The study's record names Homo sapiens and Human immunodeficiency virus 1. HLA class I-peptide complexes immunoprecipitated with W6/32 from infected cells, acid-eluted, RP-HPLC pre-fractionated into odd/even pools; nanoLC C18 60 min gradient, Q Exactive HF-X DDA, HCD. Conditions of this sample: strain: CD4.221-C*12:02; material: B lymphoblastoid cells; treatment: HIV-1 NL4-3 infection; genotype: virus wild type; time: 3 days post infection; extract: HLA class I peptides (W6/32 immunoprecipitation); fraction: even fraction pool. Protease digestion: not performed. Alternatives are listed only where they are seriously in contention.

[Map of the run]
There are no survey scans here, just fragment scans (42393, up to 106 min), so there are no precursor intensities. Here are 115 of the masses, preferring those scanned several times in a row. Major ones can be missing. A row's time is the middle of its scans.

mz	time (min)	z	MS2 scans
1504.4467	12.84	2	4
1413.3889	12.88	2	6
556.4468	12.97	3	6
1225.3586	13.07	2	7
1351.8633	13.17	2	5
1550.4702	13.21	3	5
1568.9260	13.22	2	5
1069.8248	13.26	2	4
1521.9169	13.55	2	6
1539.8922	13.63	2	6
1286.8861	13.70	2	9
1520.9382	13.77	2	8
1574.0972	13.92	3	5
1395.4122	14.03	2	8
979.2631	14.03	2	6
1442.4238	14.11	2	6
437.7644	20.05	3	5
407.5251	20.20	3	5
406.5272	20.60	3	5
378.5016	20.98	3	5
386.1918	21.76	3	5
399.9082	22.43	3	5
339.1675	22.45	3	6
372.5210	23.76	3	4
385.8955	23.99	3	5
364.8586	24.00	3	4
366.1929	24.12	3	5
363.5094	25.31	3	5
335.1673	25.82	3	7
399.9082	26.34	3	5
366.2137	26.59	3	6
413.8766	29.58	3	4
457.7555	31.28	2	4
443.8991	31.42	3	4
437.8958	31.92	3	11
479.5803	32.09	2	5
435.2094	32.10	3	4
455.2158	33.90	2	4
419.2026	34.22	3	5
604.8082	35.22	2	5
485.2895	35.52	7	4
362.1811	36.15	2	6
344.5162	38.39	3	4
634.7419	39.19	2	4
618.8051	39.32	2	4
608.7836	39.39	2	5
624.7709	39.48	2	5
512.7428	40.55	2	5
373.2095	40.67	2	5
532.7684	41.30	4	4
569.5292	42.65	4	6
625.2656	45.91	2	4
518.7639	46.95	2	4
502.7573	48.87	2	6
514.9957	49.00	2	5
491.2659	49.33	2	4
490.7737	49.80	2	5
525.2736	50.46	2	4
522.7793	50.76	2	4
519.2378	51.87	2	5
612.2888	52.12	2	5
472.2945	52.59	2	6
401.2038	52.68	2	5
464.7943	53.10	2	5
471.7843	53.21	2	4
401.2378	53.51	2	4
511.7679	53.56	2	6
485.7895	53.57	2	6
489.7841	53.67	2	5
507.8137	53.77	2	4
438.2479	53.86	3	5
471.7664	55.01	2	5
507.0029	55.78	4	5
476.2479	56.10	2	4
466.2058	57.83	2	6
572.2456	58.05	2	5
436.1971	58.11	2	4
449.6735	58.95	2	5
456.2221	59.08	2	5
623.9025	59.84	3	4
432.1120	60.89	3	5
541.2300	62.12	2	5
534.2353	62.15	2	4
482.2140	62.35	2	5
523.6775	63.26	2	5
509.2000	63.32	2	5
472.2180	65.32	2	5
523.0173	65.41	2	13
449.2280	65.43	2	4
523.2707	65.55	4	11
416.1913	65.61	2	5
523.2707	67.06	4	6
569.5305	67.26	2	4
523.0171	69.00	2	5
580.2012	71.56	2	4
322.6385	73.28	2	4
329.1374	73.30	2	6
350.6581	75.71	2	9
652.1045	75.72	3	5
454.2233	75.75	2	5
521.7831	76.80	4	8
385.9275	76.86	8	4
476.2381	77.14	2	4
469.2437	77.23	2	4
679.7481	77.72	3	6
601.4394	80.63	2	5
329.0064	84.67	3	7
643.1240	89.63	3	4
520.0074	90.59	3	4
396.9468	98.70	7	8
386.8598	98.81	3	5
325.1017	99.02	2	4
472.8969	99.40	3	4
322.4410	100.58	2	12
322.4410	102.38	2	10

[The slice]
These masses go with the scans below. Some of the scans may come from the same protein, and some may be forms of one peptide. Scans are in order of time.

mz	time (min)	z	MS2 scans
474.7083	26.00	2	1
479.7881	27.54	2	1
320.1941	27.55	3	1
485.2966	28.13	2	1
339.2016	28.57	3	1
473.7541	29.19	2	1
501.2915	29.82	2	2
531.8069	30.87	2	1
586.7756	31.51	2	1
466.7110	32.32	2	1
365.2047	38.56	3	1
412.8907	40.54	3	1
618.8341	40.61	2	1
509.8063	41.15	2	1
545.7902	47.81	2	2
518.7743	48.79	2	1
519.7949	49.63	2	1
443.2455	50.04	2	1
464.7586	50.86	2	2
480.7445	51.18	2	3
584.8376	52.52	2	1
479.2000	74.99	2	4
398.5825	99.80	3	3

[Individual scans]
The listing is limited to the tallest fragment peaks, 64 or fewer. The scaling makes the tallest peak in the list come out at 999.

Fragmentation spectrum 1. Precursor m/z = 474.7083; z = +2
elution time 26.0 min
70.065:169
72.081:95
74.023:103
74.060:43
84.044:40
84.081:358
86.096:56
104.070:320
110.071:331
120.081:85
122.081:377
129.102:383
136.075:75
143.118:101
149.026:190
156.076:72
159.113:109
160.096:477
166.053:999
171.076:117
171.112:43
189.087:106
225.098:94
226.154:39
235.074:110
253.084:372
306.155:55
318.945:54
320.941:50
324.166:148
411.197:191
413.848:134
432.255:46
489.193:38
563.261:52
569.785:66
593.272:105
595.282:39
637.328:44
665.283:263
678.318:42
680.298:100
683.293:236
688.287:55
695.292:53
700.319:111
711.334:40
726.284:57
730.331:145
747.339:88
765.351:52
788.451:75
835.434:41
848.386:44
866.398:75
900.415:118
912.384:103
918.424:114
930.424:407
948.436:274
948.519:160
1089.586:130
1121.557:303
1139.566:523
Candidates, best first:
* SVHSPSTSM[Oxidation] (99%)
From: Cyclin-dependent kinase 2-associated protein 1 (CDK2AP1, O14519)
Assigned peaks:
166.053 → y(1)
253.084 → y(2)
110.071 → H immonium
411.197 → b(4)
70.065 → P immonium
324.166 → b(3)
235.074 → y(2)-H2O
159.113 → a(2)
189.087 → y(2)-CH4SO
72.081 → V immonium
306.155 → b(3)-H2O
765.351 → b(8)-H2O
74.060 → T immonium
678.318 → b(7)-H2O
595.282 → b(6)

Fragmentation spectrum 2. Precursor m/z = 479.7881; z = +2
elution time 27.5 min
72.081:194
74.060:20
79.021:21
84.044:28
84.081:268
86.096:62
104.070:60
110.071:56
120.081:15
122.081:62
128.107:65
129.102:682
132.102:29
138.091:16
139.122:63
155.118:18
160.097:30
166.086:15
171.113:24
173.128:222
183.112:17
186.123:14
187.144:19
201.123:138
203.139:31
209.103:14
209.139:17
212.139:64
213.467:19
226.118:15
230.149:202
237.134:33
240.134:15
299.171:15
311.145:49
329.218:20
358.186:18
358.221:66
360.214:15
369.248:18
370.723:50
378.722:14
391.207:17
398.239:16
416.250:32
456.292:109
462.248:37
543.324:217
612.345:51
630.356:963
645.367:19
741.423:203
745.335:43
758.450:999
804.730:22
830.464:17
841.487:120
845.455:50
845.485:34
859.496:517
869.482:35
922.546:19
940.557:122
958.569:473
Candidates, best first:
* VTKSSPRAL (99%)
From: FH1/FH2 domain-containing protein 1 (FHOD1, Q9Y613)
Assigned peaks:
758.450 → y(7)
630.356 → y(6)
859.496 → y(8)
958.569 → parent
84.081 → K-NH3 immonium
173.128 → a(2)
543.324 → y(5)
741.423 → y(7)-NH3
230.149 → TK internal
72.081 → V immonium
201.123 → b(2)
841.487 → y(8)-H2O
456.292 → y(4)
212.139 → TK-H2O internal
86.096 → L/I immonium
612.345 → y(6)-H2O
370.723 → y(7)-H2O++
416.250 → b(4)
203.139 → y(2)
132.102 → y(1)
74.060 → T immonium
329.218 → b(3)
183.112 → b(2)-H2O
398.239 → b(4)-H2O
378.722 → b(7)++

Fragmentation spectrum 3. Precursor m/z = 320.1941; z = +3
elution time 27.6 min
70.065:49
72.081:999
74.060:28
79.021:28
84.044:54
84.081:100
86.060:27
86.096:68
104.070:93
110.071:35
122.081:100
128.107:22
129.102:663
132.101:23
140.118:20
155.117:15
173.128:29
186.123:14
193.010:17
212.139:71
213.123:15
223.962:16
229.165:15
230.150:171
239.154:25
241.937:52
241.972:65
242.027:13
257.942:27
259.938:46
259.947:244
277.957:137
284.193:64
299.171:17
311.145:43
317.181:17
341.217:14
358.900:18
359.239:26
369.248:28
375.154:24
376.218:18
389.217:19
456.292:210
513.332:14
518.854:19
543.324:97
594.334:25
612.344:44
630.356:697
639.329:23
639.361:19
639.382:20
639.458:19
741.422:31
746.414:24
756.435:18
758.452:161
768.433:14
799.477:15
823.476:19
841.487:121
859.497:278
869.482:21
Same neutral mass as scan 2, at another charge and at about the same time. Shared peaks include scan 2's y(1), y(4), y(5), y(6), y(7) and y(8).
Candidates, best first:
* VTKSSPRAL (99%)
From: FH1/FH2 domain-containing protein 1 (FHOD1, Q9Y613)
Assigned peaks:
72.081 → V immonium
630.356 → y(6)
859.497 → y(8)
456.292 → y(4)
230.150 → TK internal
758.452 → y(7)
841.487 → y(8)-H2O
84.081 → K-NH3 immonium
543.324 → y(5)
212.139 → TK-H2O internal
86.096 → L/I immonium
70.065 → P immonium
612.344 → y(6)-H2O
741.422 → y(7)-NH3
173.128 → a(2)
74.060 → T immonium
359.239 → y(3)
132.101 → y(1)
756.435 → b(7)
317.181 → TKS internal
299.171 → TKS-H2O internal

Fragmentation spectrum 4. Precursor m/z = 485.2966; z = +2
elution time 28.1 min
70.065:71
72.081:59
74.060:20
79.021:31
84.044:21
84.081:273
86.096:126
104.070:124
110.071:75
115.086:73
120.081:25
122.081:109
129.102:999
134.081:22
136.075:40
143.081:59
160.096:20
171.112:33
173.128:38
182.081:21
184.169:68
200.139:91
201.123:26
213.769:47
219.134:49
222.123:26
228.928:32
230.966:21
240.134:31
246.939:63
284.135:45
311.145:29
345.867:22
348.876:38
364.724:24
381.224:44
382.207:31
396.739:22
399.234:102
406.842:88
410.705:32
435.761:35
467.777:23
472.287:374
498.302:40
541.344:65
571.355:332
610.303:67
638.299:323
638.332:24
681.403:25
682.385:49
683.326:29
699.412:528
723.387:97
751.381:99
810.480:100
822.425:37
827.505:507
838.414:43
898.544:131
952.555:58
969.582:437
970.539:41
Candidates, best first:
* AAKQVPRTV (99%)
From: Disks large-associated protein 5 (DLGAP5, Q15398)
Assigned peaks:
699.412 → y(6)
827.505 → y(7)
969.582 → parent
472.287 → y(4)
571.355 → y(5)
84.081 → K-NH3 immonium
898.544 → y(8)
399.234 → b(4)
810.480 → y(7)-NH3
115.086 → a(2)
70.065 → P immonium
72.081 → V immonium
143.081 → b(2)
682.385 → y(6)-NH3
219.134 → y(2)
381.224 → b(4)-H2O
498.302 → b(5)
382.207 → b(4)-NH3
201.123 → y(2)-H2O
681.403 → y(6)-H2O
84.044 → Q-NH3 immonium
74.060 → T immonium

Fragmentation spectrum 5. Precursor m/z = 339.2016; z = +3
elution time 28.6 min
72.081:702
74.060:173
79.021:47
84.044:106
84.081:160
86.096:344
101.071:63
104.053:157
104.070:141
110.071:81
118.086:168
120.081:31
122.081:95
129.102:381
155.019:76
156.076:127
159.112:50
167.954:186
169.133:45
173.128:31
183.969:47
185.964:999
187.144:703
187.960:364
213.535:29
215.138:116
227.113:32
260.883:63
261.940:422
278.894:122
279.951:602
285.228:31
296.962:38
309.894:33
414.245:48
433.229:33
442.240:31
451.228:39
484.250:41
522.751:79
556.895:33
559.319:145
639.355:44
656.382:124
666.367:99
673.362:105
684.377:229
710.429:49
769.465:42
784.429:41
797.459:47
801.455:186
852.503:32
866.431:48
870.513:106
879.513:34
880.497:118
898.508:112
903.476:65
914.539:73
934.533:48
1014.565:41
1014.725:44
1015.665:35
Candidates, best first:
* TIKNPRSTV (99%)
From: T-complex protein 1 subunit eta (CCT7, Q99832)
Assigned peaks:
187.144 → a(2)
72.081 → V immonium
86.096 → L/I immonium
801.455 → y(7)
74.060 → a(1)
118.086 → y(1)
84.081 → K-NH3 immonium
559.319 → y(5)
880.497 → b(8)-H2O
215.138 → b(2)
898.508 → b(8)
870.513 → a(8)
673.362 → y(6)
914.539 → y(8)
710.429 → b(6)
797.459 → b(7)
769.465 → a(7)
784.429 → y(7)-NH3
442.240 → PRST internal

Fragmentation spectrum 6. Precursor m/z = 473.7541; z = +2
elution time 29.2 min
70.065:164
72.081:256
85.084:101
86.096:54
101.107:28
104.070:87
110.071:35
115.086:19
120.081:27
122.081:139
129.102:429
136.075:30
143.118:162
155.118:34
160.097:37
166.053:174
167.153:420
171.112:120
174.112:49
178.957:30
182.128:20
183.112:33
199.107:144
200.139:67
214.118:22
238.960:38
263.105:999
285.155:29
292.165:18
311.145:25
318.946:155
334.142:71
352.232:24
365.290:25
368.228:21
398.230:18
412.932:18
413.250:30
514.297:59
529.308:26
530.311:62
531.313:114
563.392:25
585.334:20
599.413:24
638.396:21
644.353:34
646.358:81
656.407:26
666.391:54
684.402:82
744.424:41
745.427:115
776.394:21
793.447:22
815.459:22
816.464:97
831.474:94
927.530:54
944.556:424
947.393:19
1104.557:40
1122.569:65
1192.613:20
Candidates, best first:
* VATKNVAPM[Oxidation] (99%)
From: Cell cycle regulator of non-homologous end joining (CYREN, Q9BWK5)
Assigned peaks:
263.105 → y(2)
72.081 → V immonium
166.053 → y(1)
70.065 → P immonium
143.118 → a(2)
199.107 → y(2)-CH4SO
171.112 → b(2)
684.402 → b(7)
334.142 → y(3)
514.297 → b(5)
666.391 → b(7)-H2O
413.250 → KNVA internal
285.155 → NVA internal
101.107 → K immonium
656.407 → a(7)
776.394 → y(7)

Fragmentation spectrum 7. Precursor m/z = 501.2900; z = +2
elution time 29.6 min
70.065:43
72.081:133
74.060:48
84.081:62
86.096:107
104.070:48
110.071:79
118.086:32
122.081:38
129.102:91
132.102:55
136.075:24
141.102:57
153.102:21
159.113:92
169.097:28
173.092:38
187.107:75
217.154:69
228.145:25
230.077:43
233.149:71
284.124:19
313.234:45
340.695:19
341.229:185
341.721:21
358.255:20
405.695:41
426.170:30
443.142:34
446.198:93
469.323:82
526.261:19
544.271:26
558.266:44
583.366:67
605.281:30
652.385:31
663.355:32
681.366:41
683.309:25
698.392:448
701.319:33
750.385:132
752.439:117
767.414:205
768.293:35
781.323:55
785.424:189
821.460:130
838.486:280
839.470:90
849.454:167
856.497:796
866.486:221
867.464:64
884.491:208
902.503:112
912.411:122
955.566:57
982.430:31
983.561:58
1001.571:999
Candidates, best first:
* RAIKNDSVV (99%)
From: T-complex protein 1 subunit eta (CCT7, Q99832)
Assigned peaks:
1001.571 → parent
856.497 → a(8)
698.392 → b(6)
866.486 → b(8)-H2O
884.491 → b(8)
767.414 → b(7)-H2O
785.424 → b(7)
341.229 → b(3)
72.081 → V immonium
86.096 → L/I immonium
469.323 → b(4)
217.154 → y(2)
583.366 → b(5)
867.464 → b(8)-NH3
84.081 → K-NH3 immonium
313.234 → a(3)
681.366 → b(6)-NH3
118.086 → y(1)
228.145 → b(2)
340.695 → b(6)-H2O++

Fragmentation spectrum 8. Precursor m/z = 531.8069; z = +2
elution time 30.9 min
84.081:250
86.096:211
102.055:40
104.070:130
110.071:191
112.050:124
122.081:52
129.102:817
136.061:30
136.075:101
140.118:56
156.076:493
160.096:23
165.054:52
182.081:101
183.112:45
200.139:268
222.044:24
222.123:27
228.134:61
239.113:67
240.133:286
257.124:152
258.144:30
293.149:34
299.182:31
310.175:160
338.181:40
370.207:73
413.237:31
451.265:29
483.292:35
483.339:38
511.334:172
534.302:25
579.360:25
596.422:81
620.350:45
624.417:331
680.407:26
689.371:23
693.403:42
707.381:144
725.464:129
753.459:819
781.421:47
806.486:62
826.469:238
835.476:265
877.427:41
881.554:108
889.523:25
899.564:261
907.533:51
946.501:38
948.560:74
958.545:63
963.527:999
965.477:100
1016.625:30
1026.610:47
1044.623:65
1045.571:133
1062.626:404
Candidates, best first:
* NLKSHILTH (99%)
From: Transcriptional repressor protein YY1 (YY1, P25490)
Assigned peaks:
156.076 → y(1)
200.139 → a(2)
835.476 → y(7)
84.081 → K-NH3 immonium
86.096 → L/I immonium
110.071 → H immonium
257.124 → y(2)
707.381 → y(6)
948.560 → y(8)
370.207 → y(3)
239.113 → y(2)-H2O
806.486 → b(7)
228.134 → b(2)
907.533 → b(8)
620.350 → y(5)
693.403 → b(6)
338.181 → SHI internal
483.292 → y(4)
451.265 → SHIL internal
889.523 → b(8)-H2O
689.371 → y(6)-H2O

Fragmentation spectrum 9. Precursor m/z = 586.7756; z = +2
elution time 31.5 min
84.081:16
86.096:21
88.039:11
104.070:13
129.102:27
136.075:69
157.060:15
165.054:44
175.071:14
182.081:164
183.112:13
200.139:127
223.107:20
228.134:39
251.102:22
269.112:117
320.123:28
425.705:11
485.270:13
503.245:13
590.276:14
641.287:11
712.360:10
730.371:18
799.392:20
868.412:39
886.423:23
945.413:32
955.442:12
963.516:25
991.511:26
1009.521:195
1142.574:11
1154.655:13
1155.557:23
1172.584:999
Candidates, best first:
* NIKETGSSSSY (99%)
From: NK-tumor recognition protein (NKTR, P30414)
Assigned peaks:
182.081 → y(1)
200.139 → a(2)
269.112 → y(2)
136.075 → Y immonium
228.134 → b(2)
945.413 → y(9)
886.423 → b(9)-H2O
251.102 → y(2)-H2O
86.096 → L/I immonium
799.392 → b(8)-H2O
730.371 → b(7)
84.081 → K-NH3 immonium
485.270 → b(4)
712.360 → b(7)-H2O

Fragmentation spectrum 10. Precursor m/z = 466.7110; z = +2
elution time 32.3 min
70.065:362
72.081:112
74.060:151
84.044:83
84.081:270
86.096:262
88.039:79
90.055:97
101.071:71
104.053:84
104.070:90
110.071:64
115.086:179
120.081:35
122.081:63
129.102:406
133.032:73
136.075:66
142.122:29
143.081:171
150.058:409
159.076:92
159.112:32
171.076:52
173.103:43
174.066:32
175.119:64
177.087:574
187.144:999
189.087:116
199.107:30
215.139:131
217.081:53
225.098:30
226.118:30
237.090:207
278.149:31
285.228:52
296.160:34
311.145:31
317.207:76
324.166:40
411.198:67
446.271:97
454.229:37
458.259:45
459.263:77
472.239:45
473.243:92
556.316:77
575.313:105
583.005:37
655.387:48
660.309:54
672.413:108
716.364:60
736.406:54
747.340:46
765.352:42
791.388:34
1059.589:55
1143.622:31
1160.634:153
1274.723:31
Relative to scan 1, the neutral mass is about 15.99 Da lighter. The peaks in common include that scan's b(3) and b(4). Moved by the same mass: that scan's y(1) to 150.058, y(2) to 237.090.
Candidates, best first:
* SVHSPSTSM (95%)
From: Cyclin-dependent kinase 2-associated protein 1 (CDK2AP1, O14519)
Assigned peaks:
150.058 → y(1)
70.065 → P immonium
237.090 → y(2)
74.060 → T immonium
72.081 → V immonium
104.053 → M immonium
411.198 → b(4)
110.071 → H immonium
765.352 → b(8)-H2O
324.166 → b(3)
159.112 → a(2)

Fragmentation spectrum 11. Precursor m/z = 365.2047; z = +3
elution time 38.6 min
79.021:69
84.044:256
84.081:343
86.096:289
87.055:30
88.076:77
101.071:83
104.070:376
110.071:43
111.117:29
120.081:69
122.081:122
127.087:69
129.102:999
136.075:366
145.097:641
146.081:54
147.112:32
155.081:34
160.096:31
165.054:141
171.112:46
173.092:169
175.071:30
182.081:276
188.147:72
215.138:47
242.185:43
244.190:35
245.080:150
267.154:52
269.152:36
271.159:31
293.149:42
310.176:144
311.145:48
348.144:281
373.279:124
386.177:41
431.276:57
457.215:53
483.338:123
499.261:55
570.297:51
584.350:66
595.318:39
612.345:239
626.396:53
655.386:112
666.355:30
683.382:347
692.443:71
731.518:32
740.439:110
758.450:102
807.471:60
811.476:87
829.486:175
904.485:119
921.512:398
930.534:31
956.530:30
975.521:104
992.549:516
Candidates, best first:
* TANDRILKY (99%)
From: Polyglutamylase complex subunit TTLL1 (TTLL1, O95922)
Assigned peaks:
145.097 → a(2)
992.549 → y(8)
921.512 → y(7)
136.075 → Y immonium
84.081 → K-NH3 immonium
86.096 → L/I immonium
182.081 → y(1)
173.092 → b(2)
310.176 → y(2)
904.485 → y(7)-NH3
975.521 → y(8)-NH3
692.443 → y(5)
807.471 → y(6)
499.261 → NDRI internal
457.215 → ANDR internal
293.149 → y(2)-NH3
386.177 → NDR internal
155.081 → b(2)-H2O
87.055 → N immonium

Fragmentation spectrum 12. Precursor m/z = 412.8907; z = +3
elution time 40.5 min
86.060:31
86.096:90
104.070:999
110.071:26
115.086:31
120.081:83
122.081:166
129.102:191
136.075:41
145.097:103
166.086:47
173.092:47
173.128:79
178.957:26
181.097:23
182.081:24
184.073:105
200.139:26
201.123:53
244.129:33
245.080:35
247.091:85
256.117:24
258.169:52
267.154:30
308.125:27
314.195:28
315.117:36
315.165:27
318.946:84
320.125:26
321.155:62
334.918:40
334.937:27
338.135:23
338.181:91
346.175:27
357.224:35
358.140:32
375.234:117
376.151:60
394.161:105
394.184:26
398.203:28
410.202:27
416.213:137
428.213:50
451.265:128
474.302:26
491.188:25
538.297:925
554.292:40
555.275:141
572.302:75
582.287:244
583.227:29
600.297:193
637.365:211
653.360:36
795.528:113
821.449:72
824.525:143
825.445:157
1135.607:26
Candidates, best first:
* TAKDPSVSIRY (99%)
From: Biorientation of chromosomes in cell division protein 1-like 1 (BOD1L1, Q8NFC6)
Assigned peaks:
538.297 → y(4)
582.287 → b(6)-H2O
637.365 → y(5)
600.297 → b(6)
416.213 → b(4)
451.265 → y(3)
145.097 → a(2)
338.181 → y(2)
86.096 → L/I immonium
572.302 → a(6)
821.449 → y(7)
321.155 → y(2)-NH3
428.213 → KDPS internal
173.092 → b(2)
136.075 → Y immonium
357.224 → SIR internal
398.203 → b(4)-H2O
315.165 → AKD internal
1135.607 → y(10)
182.081 → y(1)

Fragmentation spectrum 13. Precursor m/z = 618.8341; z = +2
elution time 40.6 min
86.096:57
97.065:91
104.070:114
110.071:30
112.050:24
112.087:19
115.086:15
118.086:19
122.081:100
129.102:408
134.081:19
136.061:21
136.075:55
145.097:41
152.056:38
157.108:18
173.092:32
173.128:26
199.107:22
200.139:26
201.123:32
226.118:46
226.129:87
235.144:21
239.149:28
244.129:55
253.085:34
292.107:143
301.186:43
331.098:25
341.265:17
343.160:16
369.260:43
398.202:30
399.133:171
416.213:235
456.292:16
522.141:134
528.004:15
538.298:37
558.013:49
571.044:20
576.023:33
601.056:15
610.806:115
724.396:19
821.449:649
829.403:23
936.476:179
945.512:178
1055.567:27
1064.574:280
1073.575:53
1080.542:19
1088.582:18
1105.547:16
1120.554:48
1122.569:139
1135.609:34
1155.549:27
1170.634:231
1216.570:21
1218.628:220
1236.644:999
The same neutral mass as scan 12, at another charge and at about the same time. Shared peaks include scan 12's b(2), b(4), y(4), y(7) and y(10).
Candidates, best first:
* TAKDPSVSIRY (99%)
From: Biorientation of chromosomes in cell division protein 1-like 1 (BOD1L1, Q8NFC6)
Assigned peaks:
821.449 → y(7)
1064.574 → y(9)
416.213 → b(4)
936.476 → y(8)
86.096 → L/I immonium
136.075 → Y immonium
301.186 → b(3)
145.097 → a(2)
538.298 → y(4)
1135.609 → y(10)
173.092 → b(2)
398.202 → b(4)-H2O
724.396 → y(6)
112.087 → R-NH3 immonium
456.292 → VSIR internal

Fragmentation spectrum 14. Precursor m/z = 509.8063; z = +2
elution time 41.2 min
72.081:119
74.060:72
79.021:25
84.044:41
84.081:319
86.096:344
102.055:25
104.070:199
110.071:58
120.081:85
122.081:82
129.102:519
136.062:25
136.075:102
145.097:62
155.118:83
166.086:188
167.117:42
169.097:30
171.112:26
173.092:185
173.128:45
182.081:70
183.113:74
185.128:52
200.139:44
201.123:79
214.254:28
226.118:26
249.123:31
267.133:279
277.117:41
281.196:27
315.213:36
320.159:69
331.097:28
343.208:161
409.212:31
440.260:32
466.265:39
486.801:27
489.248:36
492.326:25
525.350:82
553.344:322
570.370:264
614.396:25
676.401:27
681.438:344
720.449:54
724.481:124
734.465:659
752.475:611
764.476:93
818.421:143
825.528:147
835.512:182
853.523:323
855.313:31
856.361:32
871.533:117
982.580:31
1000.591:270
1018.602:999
Candidates, best first:
* RSVPLKATF (99%)
From: Transmembrane protein 119 (TMEM119, Q4V9L6)
Assigned peaks:
1018.602 → parent
734.465 → b(7)-H2O
752.475 → b(7)
86.096 → L/I immonium
681.438 → b(6)
853.523 → b(8)
553.344 → b(5)
84.081 → K-NH3 immonium
267.133 → y(2)
166.086 → y(1)
173.092 → AT internal
835.512 → b(8)-H2O
343.208 → b(3)
825.528 → a(8)
724.481 → a(7)
72.081 → V immonium
120.081 → F immonium
525.350 → a(5)
74.060 → T immonium
320.159 → y(3)-H2O
145.097 → AT-CO internal
200.139 → KA internal
466.265 → y(4)
315.213 → a(3)
440.260 → b(4)
249.123 → y(2)-H2O
676.401 → y(6)

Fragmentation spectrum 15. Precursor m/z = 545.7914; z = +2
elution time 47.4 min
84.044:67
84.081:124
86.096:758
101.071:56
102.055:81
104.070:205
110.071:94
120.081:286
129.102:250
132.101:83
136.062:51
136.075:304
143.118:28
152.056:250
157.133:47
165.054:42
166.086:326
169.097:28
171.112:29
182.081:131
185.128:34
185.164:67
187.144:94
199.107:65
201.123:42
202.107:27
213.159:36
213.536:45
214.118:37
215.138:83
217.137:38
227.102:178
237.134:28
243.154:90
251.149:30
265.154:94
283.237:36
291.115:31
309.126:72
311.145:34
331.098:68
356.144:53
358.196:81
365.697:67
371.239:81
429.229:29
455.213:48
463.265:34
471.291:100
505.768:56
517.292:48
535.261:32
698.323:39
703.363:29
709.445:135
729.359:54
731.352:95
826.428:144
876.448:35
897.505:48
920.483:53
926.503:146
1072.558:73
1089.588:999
Candidates, best first:
* LTKQPEEVF (60%)
From: Serine/threonine-protein kinase 3 (STK3, Q13188) (or a close relative), if the peptide is right
Assigned peaks:
86.096 → L/I immonium
166.086 → y(1)
120.081 → F immonium
826.428 → b(7)
84.081 → K-NH3 immonium
471.291 → b(4)
265.154 → y(2)
187.144 → a(2)
215.138 → b(2)
102.055 → E immonium
84.044 → E-H2O immonium
101.071 → Q immonium
356.144 → PEE internal
455.213 → PEEV internal
876.448 → y(7)

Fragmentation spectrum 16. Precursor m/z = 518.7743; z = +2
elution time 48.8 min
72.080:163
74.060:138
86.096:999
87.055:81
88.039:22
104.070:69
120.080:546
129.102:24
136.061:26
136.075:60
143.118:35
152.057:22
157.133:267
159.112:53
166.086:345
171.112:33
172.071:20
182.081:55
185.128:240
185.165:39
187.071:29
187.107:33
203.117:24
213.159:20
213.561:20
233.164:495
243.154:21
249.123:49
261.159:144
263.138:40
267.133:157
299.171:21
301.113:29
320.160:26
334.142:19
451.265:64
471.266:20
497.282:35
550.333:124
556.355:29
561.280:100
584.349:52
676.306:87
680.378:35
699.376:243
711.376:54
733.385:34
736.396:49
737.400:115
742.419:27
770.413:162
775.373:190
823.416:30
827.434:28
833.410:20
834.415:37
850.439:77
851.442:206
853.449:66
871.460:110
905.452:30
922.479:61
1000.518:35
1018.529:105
Candidates, best first:
* SVRQIDATF (99%)
From: Protein phosphatase 1 regulatory subunit 7 (PPP1R7, Q15435)
Assigned peaks:
86.096 → L/I immonium
120.080 → F immonium
166.086 → y(1)
699.376 → b(6)
72.080 → V immonium
770.413 → b(7)
267.133 → y(2)
74.060 → T immonium
871.460 → b(8)
850.439 → y(7)
853.449 → b(8)-H2O
159.112 → a(2)
584.349 → b(5)
249.123 → y(2)-H2O
187.107 → b(2)
187.071 → DA internal
556.355 → a(5)
742.419 → a(7)
320.160 → y(3)-H2O
88.039 → D immonium
471.266 → b(4)
833.410 → y(7)-NH3

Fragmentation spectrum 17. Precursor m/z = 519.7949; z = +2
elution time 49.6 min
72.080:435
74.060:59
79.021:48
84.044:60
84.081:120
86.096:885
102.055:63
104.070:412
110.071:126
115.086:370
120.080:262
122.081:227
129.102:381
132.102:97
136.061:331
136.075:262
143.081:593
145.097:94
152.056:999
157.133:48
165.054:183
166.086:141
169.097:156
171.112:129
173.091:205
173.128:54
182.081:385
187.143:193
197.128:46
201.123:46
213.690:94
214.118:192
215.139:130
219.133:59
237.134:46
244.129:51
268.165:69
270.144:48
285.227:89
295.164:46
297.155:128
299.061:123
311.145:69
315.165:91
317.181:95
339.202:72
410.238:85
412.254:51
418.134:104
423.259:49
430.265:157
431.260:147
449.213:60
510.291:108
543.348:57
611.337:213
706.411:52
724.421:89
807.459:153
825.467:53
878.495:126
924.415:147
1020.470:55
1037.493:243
Candidates, best first:
* AAATLTSKLY (99%)
From: Cytochrome b-c1 complex subunit 9 (UQCR10, Q9UDW1)
Assigned peaks:
86.096 → L/I immonium
143.081 → b(2)
182.081 → y(1)
115.086 → a(2)
136.075 → Y immonium
611.337 → y(5)
214.118 → b(3)
430.265 → LTSK internal
807.459 → y(7)-H2O
297.155 → b(4)-H2O
878.495 → y(8)-H2O
84.081 → K-NH3 immonium
510.291 → y(4)
317.181 → TSK internal
315.165 → b(4)
724.421 → y(6)
410.238 → b(5)-H2O
74.060 → T immonium
825.467 → y(7)
706.411 → y(6)-H2O
244.129 → AAT internal
423.259 → y(3)
295.164 → y(2)

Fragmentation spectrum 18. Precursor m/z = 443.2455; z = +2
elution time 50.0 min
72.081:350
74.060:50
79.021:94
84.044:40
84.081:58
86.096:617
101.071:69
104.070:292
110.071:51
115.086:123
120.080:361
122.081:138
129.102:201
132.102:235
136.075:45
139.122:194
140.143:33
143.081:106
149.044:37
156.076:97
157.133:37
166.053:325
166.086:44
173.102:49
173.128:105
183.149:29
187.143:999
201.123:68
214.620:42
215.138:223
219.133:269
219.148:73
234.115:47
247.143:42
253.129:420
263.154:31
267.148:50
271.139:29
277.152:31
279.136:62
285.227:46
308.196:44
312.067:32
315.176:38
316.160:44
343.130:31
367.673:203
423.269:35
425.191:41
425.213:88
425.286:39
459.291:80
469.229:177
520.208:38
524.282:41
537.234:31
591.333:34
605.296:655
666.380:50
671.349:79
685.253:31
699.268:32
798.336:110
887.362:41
Candidates, best first:
* TIFVTAPH (80%)
From: Clathrin heavy chain 1 (CLTC, Q00610) (or a close relative), if the peptide is right
Assigned peaks:
187.143 → a(2)
86.096 → L/I immonium
253.129 → y(2)
120.080 → F immonium
72.081 → V immonium
215.138 → b(2)
173.128 → VT-CO internal
156.076 → y(1)
425.213 → y(4)
671.349 → y(6)
219.148 → FV-CO internal
201.123 → VT internal
110.071 → H immonium
74.060 → a(1)
247.143 → FV internal
524.282 → y(5)

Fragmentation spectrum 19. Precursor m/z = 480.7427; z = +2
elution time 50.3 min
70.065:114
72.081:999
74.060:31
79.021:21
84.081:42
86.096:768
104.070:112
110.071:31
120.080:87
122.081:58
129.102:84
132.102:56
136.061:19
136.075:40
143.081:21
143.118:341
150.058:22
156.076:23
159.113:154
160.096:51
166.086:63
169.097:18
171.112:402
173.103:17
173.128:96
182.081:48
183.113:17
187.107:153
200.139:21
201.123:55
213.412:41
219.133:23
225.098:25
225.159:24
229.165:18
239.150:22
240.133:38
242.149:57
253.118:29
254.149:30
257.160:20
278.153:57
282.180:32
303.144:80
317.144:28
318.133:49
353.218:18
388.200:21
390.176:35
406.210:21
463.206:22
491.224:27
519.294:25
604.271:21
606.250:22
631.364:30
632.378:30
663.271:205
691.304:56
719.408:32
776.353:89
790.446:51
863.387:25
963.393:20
Candidates, best first:
* VAVSVDSHF (99%)
From: Thioredoxin-dependent peroxide reductase, mitochondrial (PRDX3, P30048)
Assigned peaks:
72.081 → V immonium
171.112 → b(2)
143.118 → a(2)
120.080 → F immonium
303.144 → y(2)
166.086 → y(1)
691.304 → y(6)
390.176 → y(3)
110.071 → H immonium
604.271 → y(5)

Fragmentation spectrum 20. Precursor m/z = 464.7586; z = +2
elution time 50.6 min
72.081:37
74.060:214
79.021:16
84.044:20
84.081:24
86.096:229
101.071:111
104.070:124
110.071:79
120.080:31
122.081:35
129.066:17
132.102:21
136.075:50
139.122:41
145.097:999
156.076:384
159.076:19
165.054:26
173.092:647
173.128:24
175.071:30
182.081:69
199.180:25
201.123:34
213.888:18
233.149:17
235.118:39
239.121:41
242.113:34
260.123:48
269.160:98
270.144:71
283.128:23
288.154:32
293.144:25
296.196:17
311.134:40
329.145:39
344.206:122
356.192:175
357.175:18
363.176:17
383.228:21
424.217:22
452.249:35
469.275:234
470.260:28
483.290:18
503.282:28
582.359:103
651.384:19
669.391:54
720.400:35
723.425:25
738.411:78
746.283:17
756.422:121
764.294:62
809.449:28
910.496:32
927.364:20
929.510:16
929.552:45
Candidates, best first:
* VQQLLSSPG (95%)
From: Coiled-coil domain-containing protein 13 (CCDC13, Q8IYE1)
Assigned peaks:
173.092 → y(2)
469.275 → b(4)
86.096 → L/I immonium
356.192 → b(3)
756.422 → b(7)
101.071 → Q immonium
582.359 → b(5)
738.411 → b(7)-H2O
270.144 → LSS-H2O internal
669.391 → b(6)
260.123 → y(3)
329.145 → y(4)-H2O
72.081 → V immonium
452.249 → b(4)-NH3
242.113 → y(3)-H2O
288.154 → LSS internal
84.044 → Q-NH3 immonium
651.384 → b(6)-H2O
483.290 → QQLL internal

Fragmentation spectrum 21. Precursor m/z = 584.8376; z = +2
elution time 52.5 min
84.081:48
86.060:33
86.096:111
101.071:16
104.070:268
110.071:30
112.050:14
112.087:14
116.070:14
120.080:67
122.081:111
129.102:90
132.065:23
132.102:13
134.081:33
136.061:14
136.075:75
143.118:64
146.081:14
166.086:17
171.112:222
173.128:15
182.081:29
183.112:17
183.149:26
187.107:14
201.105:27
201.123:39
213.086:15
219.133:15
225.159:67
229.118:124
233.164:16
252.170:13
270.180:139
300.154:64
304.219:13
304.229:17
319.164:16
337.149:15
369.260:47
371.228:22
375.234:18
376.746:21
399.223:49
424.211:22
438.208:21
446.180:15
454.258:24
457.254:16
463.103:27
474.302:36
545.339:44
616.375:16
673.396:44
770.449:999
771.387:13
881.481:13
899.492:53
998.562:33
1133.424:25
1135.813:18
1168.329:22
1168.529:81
Candidates, best first:
* VAVEPGAAVRSL (99%)
From: Large ribosomal subunit protein bL36m (MRPL36, Q9P0J6)
Assigned peaks:
770.449 → y(8)
171.112 → b(2)
270.180 → b(3)
229.118 → VE internal
86.096 → L/I immonium
143.118 → a(2)
300.154 → AVE internal
899.492 → y(9)
399.223 → b(4)
673.396 → y(7)
545.339 → y(5)
201.123 → y(2)-H2O
474.302 → y(4)
998.562 → y(10)
371.228 → a(4)
375.234 → y(3)
616.375 → y(6)
219.133 → y(2)
112.087 → R-NH3 immonium
881.481 → y(9)-H2O
252.170 → b(3)-H2O
132.102 → y(1)

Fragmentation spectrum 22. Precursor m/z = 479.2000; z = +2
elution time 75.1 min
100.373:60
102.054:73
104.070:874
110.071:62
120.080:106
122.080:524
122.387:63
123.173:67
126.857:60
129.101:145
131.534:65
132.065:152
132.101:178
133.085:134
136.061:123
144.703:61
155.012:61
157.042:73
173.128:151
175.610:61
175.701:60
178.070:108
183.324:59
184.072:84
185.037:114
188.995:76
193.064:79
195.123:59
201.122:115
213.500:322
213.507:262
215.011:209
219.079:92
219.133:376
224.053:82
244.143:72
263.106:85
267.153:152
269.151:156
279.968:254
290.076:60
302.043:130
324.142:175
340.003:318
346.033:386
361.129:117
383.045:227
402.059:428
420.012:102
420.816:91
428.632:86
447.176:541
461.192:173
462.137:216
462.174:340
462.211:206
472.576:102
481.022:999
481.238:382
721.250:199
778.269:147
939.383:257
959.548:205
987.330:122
Candidates, best first: not identified

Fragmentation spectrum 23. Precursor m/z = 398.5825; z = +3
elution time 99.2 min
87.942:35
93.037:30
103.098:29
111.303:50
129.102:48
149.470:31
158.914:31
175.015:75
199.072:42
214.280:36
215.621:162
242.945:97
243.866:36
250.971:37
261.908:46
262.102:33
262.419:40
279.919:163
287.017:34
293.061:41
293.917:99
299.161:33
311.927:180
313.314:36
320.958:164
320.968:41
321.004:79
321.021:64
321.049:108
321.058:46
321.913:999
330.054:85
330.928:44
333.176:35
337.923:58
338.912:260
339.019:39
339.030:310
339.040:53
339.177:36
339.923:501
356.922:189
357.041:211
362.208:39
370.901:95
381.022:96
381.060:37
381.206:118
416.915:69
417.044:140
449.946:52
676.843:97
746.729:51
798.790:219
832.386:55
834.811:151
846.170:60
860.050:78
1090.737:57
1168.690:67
Candidates, best first: no peptide assigned

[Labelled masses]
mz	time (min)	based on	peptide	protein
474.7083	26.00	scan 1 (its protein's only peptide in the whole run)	SVHSPSTSM[Oxidation]	CDK2AP1 (rests on one peptide)
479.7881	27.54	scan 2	VTKSSPRAL	FHOD1
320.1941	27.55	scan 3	VTKSSPRAL	FHOD1
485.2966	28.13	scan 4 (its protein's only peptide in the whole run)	AAKQVPRTV	DLGAP5 (rests on one peptide)
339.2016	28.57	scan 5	TIKNPRSTV	CCT7
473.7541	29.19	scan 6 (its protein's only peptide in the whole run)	VATKNVAPM[Oxidation]	CYREN (rests on one peptide)
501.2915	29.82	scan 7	RAIKNDSVV	CCT7
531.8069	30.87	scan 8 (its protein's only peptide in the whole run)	NLKSHILTH	YY1 (rests on one peptide)
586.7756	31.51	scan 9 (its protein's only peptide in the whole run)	NIKETGSSSSY	NKTR (rests on one peptide)
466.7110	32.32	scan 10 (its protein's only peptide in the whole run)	SVHSPSTSM	CDK2AP1 (rests on one peptide)
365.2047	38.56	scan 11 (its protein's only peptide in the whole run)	TANDRILKY	TTLL1 (rests on one peptide)
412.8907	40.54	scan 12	TAKDPSVSIRY	BOD1L1
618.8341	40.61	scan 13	TAKDPSVSIRY	BOD1L1
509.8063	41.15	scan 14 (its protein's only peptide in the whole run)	RSVPLKATF	TMEM119 (rests on one peptide)
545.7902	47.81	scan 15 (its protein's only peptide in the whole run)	LTKQPEEVF (uncertain)	STK3 (or a close relative), if the peptide is right (rests on one peptide)
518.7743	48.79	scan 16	SVRQIDATF	PPP1R7
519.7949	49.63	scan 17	AAATLTSKLY	UQCR10
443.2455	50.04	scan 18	TIFVTAPH (uncertain)	CLTC (or a close relative), if the peptide is right
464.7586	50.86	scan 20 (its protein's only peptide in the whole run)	VQQLLSSPG	CCDC13 (rests on one peptide)
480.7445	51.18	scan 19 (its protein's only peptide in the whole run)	VAVSVDSHF	PRDX3 (rests on one peptide)
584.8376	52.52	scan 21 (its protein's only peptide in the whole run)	VAVEPGAAVRSL	MRPL36 (rests on one peptide)
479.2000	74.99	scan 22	unknown	-
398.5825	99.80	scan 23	unknown	-

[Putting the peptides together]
- Scans 5 and 7: 2 peptides of T-complex protein 1 subunit eta (CCT7, Q99832). These scans cover residues 398-406 and 519-527 of its 543 residues.